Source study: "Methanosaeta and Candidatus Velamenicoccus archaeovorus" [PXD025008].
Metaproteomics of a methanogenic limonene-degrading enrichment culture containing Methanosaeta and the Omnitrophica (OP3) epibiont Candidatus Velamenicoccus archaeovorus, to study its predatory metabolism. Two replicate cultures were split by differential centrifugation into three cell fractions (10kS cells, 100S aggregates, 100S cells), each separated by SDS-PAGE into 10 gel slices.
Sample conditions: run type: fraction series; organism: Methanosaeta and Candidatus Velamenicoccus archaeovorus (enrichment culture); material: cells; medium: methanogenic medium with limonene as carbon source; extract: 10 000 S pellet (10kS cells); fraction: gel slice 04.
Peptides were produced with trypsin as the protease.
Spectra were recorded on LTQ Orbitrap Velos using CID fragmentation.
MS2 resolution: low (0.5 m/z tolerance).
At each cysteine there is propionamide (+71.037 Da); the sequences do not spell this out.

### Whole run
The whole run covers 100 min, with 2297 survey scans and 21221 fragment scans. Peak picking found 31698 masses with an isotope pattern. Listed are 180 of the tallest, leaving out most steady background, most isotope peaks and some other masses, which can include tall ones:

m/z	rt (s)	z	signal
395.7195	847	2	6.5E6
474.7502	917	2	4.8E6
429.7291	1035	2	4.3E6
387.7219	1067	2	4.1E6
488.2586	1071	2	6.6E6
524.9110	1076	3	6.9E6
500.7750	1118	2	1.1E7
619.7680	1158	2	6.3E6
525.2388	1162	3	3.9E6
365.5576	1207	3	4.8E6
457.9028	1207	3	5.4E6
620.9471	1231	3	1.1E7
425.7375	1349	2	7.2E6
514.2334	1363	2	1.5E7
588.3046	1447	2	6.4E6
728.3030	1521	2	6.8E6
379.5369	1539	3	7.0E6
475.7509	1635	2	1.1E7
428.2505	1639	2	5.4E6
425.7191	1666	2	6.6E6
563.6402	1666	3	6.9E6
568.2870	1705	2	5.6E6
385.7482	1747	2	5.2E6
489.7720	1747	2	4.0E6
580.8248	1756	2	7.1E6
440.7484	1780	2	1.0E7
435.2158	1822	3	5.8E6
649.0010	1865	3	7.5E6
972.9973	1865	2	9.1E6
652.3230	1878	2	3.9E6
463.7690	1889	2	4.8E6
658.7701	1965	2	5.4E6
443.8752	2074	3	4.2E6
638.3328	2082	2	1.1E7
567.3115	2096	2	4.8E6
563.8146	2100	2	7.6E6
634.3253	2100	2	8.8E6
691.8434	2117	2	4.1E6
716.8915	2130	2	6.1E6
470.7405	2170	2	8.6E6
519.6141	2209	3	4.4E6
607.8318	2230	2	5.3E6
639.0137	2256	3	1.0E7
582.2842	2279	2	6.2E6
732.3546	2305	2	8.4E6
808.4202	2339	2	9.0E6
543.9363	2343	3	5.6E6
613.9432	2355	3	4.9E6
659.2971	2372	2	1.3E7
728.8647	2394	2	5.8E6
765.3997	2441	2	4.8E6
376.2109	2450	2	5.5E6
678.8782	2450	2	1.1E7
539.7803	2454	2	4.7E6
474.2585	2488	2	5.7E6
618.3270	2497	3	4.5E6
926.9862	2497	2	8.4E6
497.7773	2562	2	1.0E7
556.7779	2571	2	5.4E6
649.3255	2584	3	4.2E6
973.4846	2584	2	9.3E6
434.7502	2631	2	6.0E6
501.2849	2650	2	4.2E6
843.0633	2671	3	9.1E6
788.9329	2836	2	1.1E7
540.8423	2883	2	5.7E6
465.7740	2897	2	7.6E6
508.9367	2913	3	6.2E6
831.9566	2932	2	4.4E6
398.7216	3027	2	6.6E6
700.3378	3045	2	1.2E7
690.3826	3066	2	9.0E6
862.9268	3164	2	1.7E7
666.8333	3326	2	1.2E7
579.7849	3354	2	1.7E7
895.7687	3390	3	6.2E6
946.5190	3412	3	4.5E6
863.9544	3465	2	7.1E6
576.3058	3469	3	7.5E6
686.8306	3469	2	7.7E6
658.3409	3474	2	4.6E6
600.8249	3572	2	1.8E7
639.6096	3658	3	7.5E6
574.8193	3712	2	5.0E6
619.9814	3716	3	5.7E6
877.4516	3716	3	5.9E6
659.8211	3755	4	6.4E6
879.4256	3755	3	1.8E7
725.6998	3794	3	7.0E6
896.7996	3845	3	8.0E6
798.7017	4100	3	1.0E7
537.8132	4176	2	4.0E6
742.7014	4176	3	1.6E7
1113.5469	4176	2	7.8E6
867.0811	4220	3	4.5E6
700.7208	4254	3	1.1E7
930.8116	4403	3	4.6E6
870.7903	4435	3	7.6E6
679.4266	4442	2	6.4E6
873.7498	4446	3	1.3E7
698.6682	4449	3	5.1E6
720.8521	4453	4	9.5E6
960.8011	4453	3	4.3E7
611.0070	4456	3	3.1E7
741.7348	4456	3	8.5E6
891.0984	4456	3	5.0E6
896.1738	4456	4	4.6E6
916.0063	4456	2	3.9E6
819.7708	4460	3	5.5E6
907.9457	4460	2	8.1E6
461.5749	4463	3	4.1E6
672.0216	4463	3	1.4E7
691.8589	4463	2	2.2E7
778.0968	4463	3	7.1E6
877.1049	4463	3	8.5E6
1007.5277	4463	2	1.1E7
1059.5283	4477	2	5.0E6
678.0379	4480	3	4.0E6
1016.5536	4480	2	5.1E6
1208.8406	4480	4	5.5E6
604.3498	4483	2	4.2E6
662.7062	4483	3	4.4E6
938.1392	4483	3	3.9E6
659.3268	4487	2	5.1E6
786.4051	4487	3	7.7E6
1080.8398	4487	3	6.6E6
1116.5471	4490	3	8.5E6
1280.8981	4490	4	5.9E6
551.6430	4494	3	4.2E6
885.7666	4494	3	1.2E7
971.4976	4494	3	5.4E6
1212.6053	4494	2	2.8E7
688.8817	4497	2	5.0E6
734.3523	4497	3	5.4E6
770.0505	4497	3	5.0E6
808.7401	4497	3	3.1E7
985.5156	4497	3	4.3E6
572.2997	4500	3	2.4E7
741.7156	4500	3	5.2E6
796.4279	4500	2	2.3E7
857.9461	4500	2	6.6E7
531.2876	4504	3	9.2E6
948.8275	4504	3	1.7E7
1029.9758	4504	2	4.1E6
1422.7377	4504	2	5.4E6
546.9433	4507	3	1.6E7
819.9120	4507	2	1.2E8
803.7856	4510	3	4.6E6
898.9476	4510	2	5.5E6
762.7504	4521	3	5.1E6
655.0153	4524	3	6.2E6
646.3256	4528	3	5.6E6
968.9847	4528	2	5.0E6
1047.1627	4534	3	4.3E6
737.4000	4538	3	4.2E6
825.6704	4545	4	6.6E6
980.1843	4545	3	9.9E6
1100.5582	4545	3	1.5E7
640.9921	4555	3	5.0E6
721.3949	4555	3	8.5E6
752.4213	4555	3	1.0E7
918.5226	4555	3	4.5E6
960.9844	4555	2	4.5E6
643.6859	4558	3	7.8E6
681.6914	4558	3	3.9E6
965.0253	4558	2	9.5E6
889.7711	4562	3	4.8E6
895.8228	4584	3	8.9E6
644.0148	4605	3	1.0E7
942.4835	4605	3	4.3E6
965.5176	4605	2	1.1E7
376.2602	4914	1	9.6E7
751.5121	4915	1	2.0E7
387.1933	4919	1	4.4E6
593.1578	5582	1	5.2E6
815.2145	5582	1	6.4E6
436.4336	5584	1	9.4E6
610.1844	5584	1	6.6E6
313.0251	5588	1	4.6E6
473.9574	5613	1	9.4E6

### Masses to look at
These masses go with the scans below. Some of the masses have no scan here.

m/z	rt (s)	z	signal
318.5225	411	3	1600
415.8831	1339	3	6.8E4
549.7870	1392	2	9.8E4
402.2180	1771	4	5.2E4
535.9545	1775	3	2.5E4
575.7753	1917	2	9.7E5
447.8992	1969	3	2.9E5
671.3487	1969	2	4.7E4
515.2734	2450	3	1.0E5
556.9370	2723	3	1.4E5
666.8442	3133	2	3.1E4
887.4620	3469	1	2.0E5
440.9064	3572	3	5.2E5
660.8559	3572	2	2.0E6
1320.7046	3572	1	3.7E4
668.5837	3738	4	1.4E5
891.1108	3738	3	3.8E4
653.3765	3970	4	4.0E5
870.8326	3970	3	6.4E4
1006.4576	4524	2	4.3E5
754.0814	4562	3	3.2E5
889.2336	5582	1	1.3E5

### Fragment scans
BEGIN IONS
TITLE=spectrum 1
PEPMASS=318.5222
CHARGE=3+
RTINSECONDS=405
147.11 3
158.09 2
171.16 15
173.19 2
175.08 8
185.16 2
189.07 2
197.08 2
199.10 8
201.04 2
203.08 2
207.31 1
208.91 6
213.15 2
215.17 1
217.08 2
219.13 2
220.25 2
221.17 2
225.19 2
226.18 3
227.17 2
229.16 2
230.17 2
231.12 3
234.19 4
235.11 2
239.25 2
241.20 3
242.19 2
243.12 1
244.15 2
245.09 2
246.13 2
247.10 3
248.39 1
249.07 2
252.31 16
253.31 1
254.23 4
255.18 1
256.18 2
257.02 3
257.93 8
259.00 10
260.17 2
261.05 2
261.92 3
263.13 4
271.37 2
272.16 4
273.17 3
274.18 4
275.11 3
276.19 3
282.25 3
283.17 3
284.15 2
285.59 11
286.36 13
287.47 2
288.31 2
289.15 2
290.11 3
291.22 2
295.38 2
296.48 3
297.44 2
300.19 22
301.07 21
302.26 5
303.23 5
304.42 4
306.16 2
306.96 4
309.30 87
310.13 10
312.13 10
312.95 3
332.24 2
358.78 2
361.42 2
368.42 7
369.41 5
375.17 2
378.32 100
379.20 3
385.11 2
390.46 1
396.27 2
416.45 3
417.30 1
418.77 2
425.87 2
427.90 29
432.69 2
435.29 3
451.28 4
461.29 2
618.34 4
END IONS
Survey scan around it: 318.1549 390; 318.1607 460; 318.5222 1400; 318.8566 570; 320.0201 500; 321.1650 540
What it could be:
#1 VVHDSIKR (confident)
Peak labels: y6^2+ (378.32), y5^2+ (309.30), y7^2+ (427.90), y4^2+ (252.31), a2 (171.16), y7^3+ (285.59), y1 (175.08), b2 (199.10), y2 (303.23), b4 (451.28), y5 (618.34)

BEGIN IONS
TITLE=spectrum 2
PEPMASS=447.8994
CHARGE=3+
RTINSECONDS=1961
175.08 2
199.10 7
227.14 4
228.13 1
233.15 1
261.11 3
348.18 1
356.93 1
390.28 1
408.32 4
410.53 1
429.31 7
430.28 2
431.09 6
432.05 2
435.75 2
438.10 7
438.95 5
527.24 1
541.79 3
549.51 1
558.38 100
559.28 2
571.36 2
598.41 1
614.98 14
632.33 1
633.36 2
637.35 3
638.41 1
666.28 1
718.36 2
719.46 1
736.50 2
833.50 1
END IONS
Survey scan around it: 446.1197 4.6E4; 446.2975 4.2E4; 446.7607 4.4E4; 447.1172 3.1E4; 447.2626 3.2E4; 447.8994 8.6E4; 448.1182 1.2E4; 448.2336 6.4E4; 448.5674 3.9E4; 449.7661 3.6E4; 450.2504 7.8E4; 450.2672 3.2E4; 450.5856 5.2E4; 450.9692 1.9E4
What it could be:
#1 IIGQDMHITADK (probable)
Peak labels: y10^2+ (558.38), y11^2+ (614.98), a2 (199.10), b2 (227.14), y7^2+ (408.32)

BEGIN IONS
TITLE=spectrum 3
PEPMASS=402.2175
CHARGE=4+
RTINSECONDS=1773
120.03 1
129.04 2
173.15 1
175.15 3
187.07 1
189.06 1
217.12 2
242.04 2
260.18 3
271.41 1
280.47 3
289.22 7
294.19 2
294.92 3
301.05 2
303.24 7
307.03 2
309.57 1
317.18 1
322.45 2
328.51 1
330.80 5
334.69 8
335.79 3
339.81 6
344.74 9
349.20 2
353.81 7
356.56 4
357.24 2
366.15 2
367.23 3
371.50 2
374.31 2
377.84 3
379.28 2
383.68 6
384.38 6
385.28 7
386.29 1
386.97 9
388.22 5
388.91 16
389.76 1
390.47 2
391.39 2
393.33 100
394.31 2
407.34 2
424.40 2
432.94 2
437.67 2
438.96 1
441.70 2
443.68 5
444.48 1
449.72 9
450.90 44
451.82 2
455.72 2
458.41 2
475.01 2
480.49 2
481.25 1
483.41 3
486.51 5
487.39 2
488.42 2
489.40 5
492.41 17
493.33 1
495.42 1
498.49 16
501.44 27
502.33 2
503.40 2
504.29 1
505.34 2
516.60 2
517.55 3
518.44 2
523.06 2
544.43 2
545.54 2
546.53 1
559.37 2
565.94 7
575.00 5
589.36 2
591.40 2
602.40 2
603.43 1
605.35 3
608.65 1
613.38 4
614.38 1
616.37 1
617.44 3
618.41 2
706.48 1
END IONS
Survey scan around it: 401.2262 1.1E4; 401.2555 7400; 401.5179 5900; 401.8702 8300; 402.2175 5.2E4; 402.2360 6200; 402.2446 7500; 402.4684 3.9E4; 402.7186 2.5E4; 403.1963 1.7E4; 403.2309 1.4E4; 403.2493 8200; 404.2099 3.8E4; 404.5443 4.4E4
What it could be:
#1 IKSEFTSTVSHELK (probable)
Peak labels: y8^2+ (450.90), y9^2+ (501.44), y9-H2O^2+ or y13-H2O^3+ (492.41), y13^3+ (498.49), b6-H2O^2+ (344.74), b12^3+ or y12-H2O^3+ (449.72), y9^3+ (334.69), y5 (613.38), b5 (605.35), y2 (260.18), y5 13C (614.38)

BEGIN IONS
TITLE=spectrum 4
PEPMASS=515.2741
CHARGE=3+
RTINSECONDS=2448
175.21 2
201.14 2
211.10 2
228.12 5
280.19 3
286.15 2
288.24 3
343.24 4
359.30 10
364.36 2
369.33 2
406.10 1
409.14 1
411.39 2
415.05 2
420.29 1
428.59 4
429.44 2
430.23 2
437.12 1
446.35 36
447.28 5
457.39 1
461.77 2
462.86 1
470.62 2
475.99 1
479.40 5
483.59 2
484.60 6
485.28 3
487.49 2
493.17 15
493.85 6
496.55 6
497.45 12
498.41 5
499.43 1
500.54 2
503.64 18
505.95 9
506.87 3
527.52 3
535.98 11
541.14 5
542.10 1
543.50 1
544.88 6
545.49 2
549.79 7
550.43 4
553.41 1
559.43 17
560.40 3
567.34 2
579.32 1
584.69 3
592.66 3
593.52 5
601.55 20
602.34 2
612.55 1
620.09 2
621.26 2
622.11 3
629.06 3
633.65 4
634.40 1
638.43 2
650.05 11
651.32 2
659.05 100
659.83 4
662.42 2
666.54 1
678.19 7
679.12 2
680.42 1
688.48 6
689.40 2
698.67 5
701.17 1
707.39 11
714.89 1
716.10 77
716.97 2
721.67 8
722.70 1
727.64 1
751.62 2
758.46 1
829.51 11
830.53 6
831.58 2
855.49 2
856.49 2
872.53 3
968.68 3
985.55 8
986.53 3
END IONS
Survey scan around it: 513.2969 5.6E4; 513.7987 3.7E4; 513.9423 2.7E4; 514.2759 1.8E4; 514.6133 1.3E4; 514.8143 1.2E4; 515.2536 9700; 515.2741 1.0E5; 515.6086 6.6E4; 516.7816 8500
What it could be:
#1 INDLRDEELSAIR (confident)
Peak labels: y11^2+ (659.05), y12^2+ (716.10), y4 (446.35), y10^2+ (601.55), y5 (559.43), b8^2+ (493.17), y11-H2O^2+ (650.05), y9-H2O^2+ (535.98), y3 (359.30), b8 (985.55), b9^2+ (549.79), y9^2+ (544.88), y6 (688.48), y4 13C (447.28), b2 (228.12), b3 (343.24), y5 13C (560.40), y2 (288.24), b8 13C (986.53), b11^2+ (629.06), y6 13C (689.40), b7 (856.49)

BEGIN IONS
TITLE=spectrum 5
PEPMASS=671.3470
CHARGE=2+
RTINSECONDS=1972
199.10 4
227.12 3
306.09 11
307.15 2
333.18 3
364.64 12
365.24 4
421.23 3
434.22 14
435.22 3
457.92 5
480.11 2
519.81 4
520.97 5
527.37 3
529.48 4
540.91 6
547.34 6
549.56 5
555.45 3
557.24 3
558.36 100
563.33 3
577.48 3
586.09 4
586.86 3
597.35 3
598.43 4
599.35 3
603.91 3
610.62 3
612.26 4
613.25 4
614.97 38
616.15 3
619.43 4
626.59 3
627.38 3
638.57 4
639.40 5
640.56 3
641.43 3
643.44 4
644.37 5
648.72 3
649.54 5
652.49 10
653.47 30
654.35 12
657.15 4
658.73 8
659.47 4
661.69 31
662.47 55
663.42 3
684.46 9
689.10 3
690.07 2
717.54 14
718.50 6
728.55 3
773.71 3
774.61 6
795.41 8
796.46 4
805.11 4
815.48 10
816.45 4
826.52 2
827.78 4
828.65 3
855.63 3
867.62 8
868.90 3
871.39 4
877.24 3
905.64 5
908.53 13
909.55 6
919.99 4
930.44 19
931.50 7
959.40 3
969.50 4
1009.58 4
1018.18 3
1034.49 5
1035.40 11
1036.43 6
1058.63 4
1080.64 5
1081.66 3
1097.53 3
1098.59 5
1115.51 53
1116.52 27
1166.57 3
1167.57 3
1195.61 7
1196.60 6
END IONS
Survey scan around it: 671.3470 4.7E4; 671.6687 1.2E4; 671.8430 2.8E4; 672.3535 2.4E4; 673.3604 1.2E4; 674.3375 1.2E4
The same neutral mass as scan 2, in a different charge state and at about the same time. Shared peaks include scan 2's b2, y10^2+ and y11^2+.
What it could be:
#1 IIGQDMHITADK (confident)
Peak labels: y10^2+ (558.36), parent-H2O^2+ (662.47), y10 (1115.51), y11^2+ (614.97), y10 13C (1116.52), y8 (930.44), y4 (434.22), b8 (908.53), y7 (815.48), y6 (684.46), b7 (795.41), y8 13C (931.50), b11 (1195.61), y5 (547.34), b11 13C (1196.60), b8 13C (909.55), b10 (1080.64), b7 13C (796.46), b9 (1009.58), y7 13C (816.45), b5 (527.37), b2 (227.12), y3 (333.18), b10 13C (1081.66), y4 13C (435.22), y10-H2O (1097.53)

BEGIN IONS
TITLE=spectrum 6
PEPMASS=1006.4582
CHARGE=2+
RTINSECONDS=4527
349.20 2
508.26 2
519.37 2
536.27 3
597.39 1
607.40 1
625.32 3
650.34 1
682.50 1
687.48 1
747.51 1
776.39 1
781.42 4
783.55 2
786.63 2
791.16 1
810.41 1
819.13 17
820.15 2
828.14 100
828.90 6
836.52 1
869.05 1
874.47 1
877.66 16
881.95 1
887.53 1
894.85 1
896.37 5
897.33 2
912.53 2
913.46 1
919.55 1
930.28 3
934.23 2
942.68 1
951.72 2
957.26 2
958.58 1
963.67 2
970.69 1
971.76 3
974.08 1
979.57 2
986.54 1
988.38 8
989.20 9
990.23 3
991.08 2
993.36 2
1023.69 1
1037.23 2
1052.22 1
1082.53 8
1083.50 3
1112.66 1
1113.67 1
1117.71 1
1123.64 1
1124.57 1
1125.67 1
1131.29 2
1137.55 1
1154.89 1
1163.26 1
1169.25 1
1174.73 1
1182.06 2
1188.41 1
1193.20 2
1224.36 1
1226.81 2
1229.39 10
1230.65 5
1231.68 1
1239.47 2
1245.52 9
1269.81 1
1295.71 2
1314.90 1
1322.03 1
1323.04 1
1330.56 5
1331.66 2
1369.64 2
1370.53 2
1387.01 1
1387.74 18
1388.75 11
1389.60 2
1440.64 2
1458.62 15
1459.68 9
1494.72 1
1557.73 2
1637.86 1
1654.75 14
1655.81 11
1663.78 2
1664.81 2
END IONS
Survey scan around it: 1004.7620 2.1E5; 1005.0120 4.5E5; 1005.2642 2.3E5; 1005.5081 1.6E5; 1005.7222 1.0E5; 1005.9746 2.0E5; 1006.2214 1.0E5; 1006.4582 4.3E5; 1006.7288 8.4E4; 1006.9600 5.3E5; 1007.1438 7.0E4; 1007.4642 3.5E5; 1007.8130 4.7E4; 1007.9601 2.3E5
What it could be:
#1 EEVPVAGTFWDMMGLSDK (confident)
Peak labels: y15^2+ (828.14), y12 (1387.74), y15-H2O^2+ (819.13), y16^2+ (877.66), y13 (1458.62), y15 (1654.75), y15 13C (1655.81), y12 13C (1388.75), y10 (1229.39), y13 13C (1459.68), y9 (1082.53), y8 (896.37), y11 (1330.56), y7 (781.42), y9 13C (1083.50), b6 (625.32), b5-H2O (536.27), y13-H2O (1440.64), y5 (519.37), y12-H2O (1369.64), y11 13C (1331.66), y3 (349.20), b15 (1663.78), b15 13C (1664.81), y8 13C (897.33)

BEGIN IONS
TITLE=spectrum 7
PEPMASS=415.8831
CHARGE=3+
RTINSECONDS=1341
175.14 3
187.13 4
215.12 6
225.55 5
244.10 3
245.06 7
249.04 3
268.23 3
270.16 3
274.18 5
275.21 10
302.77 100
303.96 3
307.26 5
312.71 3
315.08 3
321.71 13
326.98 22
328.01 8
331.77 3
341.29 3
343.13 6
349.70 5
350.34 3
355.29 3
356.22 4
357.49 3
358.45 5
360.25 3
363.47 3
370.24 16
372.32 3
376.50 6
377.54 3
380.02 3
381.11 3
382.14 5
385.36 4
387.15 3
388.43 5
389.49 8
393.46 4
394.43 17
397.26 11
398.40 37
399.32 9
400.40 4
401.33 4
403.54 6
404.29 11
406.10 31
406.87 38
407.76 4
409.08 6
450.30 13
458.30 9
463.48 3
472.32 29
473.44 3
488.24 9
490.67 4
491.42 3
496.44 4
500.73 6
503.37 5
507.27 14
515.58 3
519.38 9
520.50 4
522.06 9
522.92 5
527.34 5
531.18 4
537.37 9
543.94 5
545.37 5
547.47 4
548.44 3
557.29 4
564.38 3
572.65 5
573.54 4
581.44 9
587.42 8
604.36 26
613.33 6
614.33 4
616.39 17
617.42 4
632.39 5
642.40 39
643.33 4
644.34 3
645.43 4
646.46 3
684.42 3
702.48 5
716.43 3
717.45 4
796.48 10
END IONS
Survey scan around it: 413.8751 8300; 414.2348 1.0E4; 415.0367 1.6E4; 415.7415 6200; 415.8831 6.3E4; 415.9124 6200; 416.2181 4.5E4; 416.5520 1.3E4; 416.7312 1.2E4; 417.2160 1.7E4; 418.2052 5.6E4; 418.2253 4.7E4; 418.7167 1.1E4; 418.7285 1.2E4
What it could be:
#1 RIQEDPGFGAR (confident)
Peak labels: y6^2+ (302.77), b5 (642.40), b3 (398.40), b8^2+ (472.32), y6 (604.36), b6^2+ or a3 (370.24), y5 (507.27), y4 (450.30), b5^2+ (321.71), b7 (796.48), b3 13C (399.32), b4 (527.34), b5 13C (643.33), y1 (175.14), b2 (270.16)

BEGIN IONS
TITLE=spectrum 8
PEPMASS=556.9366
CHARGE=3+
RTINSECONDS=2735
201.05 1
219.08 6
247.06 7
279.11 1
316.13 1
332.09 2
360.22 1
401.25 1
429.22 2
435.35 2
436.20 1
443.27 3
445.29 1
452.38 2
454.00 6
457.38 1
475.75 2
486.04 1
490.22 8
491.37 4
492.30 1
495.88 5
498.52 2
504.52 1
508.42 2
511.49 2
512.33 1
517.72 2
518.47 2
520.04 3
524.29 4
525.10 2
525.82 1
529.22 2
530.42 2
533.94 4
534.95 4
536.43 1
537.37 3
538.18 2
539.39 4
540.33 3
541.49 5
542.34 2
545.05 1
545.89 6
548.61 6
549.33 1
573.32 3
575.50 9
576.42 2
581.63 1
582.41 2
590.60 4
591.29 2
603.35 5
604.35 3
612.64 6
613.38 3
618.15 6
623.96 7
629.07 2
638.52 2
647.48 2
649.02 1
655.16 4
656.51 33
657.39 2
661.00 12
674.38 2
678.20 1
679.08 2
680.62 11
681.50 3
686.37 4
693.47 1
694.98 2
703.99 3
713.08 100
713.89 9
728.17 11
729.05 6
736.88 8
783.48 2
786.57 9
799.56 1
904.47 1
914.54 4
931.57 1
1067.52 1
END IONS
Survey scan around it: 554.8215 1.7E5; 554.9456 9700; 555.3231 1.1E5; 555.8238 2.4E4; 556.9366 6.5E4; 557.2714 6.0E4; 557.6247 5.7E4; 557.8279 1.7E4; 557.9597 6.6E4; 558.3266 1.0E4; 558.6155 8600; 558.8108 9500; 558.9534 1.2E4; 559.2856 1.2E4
What it could be:
#1 RGEFLANDYLGEER (probable)
Peak labels: b6-H2O (656.51), y12^2+ (728.17), a5 (575.50)

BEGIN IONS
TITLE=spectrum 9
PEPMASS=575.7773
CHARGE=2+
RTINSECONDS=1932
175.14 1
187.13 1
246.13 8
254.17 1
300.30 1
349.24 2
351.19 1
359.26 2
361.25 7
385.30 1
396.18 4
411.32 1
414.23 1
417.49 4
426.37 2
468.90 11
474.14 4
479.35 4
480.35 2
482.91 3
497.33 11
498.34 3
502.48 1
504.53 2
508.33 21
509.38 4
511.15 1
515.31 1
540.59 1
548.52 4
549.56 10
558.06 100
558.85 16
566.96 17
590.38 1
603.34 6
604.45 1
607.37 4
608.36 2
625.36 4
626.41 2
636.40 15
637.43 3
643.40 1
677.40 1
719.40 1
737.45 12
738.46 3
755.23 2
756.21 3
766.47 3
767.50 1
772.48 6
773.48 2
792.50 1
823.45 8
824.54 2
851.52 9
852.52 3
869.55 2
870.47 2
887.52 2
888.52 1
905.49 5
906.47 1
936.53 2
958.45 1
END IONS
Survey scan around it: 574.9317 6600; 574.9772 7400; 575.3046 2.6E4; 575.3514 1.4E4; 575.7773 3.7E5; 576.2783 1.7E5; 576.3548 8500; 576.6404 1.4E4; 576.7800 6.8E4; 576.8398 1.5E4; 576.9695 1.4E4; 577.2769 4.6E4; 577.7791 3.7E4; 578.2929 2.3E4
What it could be:
#1 EGLNTQFDAR (confident)
Peak labels: y4 (508.33), parent-H2O^2+ (566.96), y5 (636.40), y6 (737.45), b5-H2O (497.33), y7 (851.52), y2 (246.13), y3 (361.25), b7-H2O (772.48), b8 (905.49), y4 13C (509.38), b4-H2O (396.18), b6-H2O (625.36), y7 13C (852.52), y8^2+ (482.91), y6 13C (738.46), y5 13C (637.43), y7^2+ (426.37), b8 13C (906.47)

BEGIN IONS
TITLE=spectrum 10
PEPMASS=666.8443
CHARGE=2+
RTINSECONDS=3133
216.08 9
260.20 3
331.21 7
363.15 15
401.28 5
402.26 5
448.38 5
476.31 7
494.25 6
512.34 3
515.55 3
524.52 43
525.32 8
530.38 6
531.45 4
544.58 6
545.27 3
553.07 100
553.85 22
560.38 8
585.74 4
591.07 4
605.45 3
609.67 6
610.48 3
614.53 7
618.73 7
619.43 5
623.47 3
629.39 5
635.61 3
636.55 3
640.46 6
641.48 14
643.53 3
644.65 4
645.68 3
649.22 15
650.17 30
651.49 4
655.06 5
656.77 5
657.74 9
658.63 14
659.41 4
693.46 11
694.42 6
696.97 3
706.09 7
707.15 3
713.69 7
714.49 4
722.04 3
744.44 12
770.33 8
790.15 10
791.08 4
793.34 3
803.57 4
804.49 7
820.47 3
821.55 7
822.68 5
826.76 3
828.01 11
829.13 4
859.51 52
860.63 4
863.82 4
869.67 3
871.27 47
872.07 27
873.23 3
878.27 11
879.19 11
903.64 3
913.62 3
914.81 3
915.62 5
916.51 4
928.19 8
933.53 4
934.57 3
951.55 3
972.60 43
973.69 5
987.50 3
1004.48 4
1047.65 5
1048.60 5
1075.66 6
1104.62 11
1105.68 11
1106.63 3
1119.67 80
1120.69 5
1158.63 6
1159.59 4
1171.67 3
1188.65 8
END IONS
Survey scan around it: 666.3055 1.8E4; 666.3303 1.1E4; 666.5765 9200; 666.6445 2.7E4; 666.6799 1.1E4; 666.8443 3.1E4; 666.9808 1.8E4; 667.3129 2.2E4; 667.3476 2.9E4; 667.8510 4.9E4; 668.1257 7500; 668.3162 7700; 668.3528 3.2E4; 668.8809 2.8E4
What it could be:
#1 DLGPEQYELIR (confident)
Peak labels: y9^2+ (553.07), y8^2+ (524.52), y5 (693.46), y9 (1104.62), parent-H2O^2+ (657.74), y6 (821.55), y4 (530.38), b5-H2O (494.25), b10 (1158.63), y5 13C (694.42), y8 (1047.65), y3 (401.28), b10 13C (1159.59)

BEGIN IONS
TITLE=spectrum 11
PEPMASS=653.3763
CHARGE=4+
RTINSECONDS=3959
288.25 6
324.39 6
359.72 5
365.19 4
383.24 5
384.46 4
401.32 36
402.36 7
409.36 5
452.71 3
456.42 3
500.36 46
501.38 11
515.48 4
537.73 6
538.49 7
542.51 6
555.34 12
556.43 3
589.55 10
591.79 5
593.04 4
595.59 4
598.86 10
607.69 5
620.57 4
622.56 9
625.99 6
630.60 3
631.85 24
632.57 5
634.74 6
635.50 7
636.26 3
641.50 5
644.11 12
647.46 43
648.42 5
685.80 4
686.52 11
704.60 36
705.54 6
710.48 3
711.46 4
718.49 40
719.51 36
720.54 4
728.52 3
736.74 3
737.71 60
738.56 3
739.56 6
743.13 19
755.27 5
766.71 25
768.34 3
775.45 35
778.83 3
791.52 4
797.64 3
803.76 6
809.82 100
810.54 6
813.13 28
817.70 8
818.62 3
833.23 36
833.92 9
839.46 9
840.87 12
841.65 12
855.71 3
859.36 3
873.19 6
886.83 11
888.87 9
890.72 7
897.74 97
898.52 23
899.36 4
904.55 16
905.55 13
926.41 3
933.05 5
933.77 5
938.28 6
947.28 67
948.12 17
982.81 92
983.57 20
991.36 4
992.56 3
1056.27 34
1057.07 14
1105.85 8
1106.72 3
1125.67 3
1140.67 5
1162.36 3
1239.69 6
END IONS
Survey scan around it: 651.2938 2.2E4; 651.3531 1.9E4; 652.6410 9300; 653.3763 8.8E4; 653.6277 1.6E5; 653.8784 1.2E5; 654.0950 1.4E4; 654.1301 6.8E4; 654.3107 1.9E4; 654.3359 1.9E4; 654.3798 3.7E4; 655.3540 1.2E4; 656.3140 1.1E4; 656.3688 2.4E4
What it could be:
#1 IAEAAVVGKPDEVKGESIVAFVILR (confident)
Peak labels: y23^3+ (809.82), b18^2+ (897.74), b20^2+ (982.81), b19^2+ (947.28), b22^3+ (737.71), y4 (500.36), y5 (647.46), y6 (718.49), y3 (401.32), y24^3+ (833.23), b14^2+ (704.60), b23^3+ (775.45), b21^2+ (1056.27), b24^3+ (813.13), y22^3+ (766.71), y21^3+ (743.13), b17^2+ (840.87), b6 (555.34), y16^2+ (886.83), y19^3+ (686.52), y4 13C (501.38), b18^3+ (598.86), b9 (839.46), y7 (817.70), y3 13C (402.36), y2 (288.25), y5 13C (648.42), b8 (711.46), y7 13C (818.62), b5 (456.42), b6 13C (556.43)

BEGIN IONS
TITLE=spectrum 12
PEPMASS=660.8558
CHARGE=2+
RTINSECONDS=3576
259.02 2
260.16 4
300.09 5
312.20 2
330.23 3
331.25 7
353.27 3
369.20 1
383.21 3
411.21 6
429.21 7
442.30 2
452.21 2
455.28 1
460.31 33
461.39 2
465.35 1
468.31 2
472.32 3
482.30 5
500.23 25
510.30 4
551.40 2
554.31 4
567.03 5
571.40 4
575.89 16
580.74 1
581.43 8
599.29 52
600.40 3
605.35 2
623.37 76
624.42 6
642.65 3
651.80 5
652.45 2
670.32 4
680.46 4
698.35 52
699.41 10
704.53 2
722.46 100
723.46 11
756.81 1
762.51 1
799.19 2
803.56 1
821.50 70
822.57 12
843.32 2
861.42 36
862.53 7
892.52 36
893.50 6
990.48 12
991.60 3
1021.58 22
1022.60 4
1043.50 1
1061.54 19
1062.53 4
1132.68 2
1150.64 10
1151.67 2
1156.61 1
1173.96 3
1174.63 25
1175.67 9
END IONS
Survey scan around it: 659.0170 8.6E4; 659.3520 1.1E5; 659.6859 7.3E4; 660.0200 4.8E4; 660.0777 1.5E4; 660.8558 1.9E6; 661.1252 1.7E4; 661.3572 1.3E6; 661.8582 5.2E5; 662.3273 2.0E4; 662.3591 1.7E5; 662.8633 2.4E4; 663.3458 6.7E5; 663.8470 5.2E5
What it could be:
#1 GLEEAVVYEALK (confident)
Peak labels: y6 (722.46), y5 (623.37), y7 (821.50), b6 (599.29), b7 (698.35), y8 (892.52), b8 (861.42), y4 (460.31), b5 (500.23), b11 (1174.63), y9 (1021.58), b10 (1061.54), y10^2+ (575.89), y7 13C (822.57), b9 (990.48), y6 13C (723.46), b7 13C (699.41), y10 (1150.64), b11 13C (1175.67), b6-H2O (581.43), y3 (331.25), b4 (429.21), b8 13C (862.53), y5 13C (624.42), b4-H2O (411.21), y8 13C (893.50), b3 (300.09), b5-H2O (482.30), b10 13C (1062.53), y9 13C (1022.60), b7-H2O (680.46), y2 (260.16), a6 (571.40), a5 (472.32), b6 13C (600.40), b9 13C (991.60), y6-H2O (704.53), y4-H2O (442.30), y10 13C (1151.67), y4 13C (461.39), b10-H2O (1043.50), b11-H2O (1156.61)

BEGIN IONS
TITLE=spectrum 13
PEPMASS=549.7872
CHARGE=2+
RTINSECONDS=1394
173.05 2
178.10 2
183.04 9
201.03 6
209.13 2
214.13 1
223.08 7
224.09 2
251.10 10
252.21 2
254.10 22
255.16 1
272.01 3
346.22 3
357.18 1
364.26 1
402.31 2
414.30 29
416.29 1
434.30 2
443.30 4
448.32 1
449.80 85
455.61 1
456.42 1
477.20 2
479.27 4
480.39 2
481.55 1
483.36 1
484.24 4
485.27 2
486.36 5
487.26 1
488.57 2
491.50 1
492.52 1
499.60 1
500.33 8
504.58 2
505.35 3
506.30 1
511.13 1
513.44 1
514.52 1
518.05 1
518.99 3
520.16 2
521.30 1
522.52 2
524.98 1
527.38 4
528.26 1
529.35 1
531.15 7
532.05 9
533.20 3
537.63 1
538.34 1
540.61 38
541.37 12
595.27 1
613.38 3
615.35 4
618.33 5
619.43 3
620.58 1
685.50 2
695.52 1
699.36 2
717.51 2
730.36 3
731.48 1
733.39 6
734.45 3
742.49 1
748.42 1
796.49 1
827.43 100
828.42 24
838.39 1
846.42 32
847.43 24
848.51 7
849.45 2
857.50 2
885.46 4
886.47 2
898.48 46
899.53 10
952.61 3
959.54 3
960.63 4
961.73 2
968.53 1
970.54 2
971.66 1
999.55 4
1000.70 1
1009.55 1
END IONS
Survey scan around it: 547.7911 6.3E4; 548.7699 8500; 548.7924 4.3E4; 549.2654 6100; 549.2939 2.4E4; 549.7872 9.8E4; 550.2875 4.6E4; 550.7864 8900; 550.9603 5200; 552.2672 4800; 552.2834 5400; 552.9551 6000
What it could be:
#1 VTAPDEPIEK (confident)
Peak labels: y7 (827.43), y8^2+ (449.80), y8 (898.48), parent-H2O^2+ (540.61), y7^2+ (414.30), y7 13C (828.42), b3-H2O (254.10), y8 13C (899.53), b2-H2O (183.04), y9^2+ (500.33), b2 (201.03), y4 (486.36), y5 (615.35), y9 (999.55), b5 (484.24), y6 (730.36), b9 (952.61), b6 (613.38), y6 13C (731.48), y4 13C (487.26), y9 13C (1000.70)

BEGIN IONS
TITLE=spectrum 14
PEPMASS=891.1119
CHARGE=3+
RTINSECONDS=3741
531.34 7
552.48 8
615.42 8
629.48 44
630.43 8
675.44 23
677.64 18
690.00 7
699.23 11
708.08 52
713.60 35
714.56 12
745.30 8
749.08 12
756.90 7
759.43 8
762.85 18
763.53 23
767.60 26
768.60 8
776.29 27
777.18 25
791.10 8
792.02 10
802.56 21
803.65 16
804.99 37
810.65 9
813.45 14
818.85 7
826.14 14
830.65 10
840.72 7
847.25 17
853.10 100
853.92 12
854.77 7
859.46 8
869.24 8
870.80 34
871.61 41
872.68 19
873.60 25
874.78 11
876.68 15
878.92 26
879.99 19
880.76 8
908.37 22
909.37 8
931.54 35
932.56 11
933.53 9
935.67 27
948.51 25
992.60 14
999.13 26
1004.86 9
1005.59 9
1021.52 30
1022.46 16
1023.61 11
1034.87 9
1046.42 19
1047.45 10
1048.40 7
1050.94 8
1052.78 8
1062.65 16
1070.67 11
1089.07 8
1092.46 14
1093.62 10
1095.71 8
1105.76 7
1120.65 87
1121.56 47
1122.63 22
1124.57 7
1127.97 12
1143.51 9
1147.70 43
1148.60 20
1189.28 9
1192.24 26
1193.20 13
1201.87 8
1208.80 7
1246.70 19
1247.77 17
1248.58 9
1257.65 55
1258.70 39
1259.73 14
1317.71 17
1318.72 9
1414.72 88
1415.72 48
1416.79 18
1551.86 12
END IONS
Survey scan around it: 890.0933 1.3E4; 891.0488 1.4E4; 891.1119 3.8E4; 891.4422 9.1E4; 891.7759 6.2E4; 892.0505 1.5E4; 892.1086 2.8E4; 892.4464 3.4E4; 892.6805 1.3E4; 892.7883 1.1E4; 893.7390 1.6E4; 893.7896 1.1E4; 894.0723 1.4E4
What it could be:
#1 DRDYINMIVHPAVTDEGTLIENR (confident)
Peak labels: y22^3+ (853.10), y13 (1414.72), b9 (1120.65), b10 (1257.65), y13^2+ (708.08), y13 13C (1415.72), b9 13C (1121.56), b10^2+ (629.48), y10 (1147.70), b10 13C (1258.70), y8 (931.54), b12^2+ (713.60), b15^2+ (870.80), b8 (1021.52), b16^2+ (935.67), b7 (908.37), y7 (802.56), y10 13C (1148.60), y9 (1046.42), y11 (1246.70), b13^2+ or y20^3+ (762.85), y12 (1317.71), y11 13C (1247.77), b8 13C (1022.46), y15^2+ (826.14), b14^2+ (813.45), y14 (1551.86), y8 13C (932.56), y9 13C (1047.45), y12 13C (1318.72), b7 13C (909.37), y4 (531.34)

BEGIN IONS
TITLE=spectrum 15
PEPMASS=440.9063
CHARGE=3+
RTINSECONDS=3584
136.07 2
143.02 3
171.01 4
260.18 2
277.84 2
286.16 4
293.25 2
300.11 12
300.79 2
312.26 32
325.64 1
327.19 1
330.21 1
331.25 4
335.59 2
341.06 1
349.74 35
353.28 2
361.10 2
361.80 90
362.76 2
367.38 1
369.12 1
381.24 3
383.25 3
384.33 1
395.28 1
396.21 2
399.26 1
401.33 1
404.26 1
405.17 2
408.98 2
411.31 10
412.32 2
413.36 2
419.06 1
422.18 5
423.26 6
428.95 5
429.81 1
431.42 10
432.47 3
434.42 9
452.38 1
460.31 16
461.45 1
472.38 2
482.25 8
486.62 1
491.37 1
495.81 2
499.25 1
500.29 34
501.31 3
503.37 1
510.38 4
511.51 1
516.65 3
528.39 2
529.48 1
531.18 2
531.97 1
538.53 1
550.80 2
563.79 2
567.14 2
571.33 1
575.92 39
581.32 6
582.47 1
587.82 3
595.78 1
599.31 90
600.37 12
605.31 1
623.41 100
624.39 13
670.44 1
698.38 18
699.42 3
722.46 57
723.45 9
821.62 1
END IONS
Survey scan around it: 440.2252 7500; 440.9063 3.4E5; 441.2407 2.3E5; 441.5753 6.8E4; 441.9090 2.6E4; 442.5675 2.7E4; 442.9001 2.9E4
Same neutral mass as scan 12, at another charge and at about the same time. Recurring here: that scan's b5, b6, b7, y3, y4, y5, y6 and y10^2+.
What it could be:
#1 GLEEAVVYEALK (confident)
Peak labels: y5 (623.41), b6 (599.31), y6^2+ (361.80), y6 (722.46), y10^2+ (575.92), b7^2+ (349.74), b5 (500.29), y5^2+ (312.26), b7 (698.38), y4 (460.31), y5 13C (624.39), b3 or b6^2+ (300.11), b6 13C (600.37), b8^2+ (431.42), y7^2+ (411.31), y6 13C (723.45), b5-H2O (482.25), b6-H2O (581.32), b8-H2O^2+ (422.18), y3 (331.25), b2 (171.01), b5 13C (501.31), b11^2+ (587.82), b7 13C (699.42), b6-H2O 13C (582.47), y4 13C (461.45)

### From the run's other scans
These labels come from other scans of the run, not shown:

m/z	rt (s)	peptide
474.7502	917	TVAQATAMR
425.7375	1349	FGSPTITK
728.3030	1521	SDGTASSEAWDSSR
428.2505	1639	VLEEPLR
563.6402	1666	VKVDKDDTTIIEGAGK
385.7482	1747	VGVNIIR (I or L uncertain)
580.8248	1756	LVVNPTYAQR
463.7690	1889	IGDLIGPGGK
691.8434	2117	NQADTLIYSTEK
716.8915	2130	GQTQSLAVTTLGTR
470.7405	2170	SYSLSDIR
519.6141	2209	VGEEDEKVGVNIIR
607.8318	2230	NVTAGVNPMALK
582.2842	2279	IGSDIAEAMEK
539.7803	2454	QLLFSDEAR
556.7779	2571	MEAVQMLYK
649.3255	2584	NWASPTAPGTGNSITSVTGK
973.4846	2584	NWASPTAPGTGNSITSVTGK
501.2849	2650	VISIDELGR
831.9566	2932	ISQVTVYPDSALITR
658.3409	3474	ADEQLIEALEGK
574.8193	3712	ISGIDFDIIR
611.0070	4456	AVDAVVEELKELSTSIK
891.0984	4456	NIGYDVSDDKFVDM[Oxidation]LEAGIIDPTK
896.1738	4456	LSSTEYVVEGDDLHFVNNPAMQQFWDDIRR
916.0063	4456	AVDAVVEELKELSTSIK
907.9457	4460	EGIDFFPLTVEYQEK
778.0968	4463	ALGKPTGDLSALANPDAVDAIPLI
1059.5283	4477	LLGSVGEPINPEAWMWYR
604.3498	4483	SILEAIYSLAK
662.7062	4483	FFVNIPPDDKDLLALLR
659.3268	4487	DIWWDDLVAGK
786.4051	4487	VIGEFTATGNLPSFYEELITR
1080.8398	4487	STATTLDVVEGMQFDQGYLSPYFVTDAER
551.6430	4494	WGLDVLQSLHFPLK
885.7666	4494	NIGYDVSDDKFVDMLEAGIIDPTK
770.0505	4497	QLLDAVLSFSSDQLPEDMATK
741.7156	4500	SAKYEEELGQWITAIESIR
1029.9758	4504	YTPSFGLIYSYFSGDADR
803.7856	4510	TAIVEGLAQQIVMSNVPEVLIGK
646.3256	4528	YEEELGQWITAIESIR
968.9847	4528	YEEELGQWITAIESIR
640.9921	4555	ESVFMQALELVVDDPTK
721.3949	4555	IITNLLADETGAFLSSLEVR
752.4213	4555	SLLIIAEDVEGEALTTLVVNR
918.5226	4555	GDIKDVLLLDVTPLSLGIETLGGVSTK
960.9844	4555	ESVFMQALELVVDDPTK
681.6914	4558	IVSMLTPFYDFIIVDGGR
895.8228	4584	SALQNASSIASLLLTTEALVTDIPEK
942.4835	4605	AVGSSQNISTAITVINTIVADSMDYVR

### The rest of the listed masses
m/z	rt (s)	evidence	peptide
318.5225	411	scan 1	VVHDSIKR
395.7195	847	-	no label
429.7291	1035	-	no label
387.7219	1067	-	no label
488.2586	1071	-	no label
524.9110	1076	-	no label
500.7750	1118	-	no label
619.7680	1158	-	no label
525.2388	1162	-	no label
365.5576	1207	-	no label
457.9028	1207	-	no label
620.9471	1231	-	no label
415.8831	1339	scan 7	RIQEDPGFGAR
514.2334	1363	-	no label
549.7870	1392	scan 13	VTAPDEPIEK
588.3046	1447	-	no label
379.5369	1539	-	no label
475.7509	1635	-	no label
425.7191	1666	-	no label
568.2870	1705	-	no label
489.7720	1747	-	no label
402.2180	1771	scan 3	IKSEFTSTVSHELK
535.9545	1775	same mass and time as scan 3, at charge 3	IKSEFTSTVSHELK
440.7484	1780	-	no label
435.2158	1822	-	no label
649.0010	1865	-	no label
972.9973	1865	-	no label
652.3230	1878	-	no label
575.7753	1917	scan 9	EGLNTQFDAR
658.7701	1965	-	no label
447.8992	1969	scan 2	IIGQDMHITADK
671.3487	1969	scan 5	IIGQDMHITADK
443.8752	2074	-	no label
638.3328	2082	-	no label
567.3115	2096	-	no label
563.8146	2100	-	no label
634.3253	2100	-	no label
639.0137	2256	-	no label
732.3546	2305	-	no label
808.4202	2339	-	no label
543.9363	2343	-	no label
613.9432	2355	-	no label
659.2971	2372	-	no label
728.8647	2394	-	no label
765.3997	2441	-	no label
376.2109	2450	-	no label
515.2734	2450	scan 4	INDLRDEELSAIR
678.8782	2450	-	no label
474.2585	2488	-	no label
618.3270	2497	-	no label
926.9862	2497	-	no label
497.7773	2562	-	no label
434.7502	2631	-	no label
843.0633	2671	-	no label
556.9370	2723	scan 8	RGEFLANDYLGEER
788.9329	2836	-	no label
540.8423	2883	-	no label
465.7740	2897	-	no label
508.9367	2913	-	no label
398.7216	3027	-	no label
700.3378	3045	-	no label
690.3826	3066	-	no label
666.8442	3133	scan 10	DLGPEQYELIR
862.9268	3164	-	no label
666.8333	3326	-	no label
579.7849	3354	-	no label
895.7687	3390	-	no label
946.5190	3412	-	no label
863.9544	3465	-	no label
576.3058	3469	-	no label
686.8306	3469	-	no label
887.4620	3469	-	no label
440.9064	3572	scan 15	GLEEAVVYEALK
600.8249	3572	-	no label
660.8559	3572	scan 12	GLEEAVVYEALK
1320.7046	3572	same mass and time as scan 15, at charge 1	GLEEAVVYEALK
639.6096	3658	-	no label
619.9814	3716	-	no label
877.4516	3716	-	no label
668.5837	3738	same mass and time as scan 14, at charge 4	DRDYINMIVHPAVTDEGTLIENR
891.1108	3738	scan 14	DRDYINMIVHPAVTDEGTLIENR
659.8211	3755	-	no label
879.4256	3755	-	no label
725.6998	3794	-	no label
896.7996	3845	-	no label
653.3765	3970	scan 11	IAEAAVVGKPDEVKGESIVAFVILR
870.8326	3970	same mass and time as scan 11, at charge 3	IAEAAVVGKPDEVKGESIVAFVILR
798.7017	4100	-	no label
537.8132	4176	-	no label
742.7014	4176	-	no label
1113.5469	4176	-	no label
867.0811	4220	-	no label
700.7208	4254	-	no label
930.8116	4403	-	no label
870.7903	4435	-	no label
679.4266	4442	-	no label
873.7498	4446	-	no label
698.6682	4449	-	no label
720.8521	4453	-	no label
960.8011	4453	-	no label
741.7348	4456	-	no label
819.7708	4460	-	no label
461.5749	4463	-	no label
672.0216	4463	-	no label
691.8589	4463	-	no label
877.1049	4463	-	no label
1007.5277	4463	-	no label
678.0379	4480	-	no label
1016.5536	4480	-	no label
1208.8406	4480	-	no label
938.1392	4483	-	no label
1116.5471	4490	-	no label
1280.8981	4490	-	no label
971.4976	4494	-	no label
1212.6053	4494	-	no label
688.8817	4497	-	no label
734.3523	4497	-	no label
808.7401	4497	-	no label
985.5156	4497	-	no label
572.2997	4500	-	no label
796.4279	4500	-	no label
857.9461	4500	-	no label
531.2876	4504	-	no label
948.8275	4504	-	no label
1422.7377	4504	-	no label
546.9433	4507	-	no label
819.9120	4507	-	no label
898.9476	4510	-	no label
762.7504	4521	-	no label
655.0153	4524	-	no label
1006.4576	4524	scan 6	EEVPVAGTFWDMMGLSDK
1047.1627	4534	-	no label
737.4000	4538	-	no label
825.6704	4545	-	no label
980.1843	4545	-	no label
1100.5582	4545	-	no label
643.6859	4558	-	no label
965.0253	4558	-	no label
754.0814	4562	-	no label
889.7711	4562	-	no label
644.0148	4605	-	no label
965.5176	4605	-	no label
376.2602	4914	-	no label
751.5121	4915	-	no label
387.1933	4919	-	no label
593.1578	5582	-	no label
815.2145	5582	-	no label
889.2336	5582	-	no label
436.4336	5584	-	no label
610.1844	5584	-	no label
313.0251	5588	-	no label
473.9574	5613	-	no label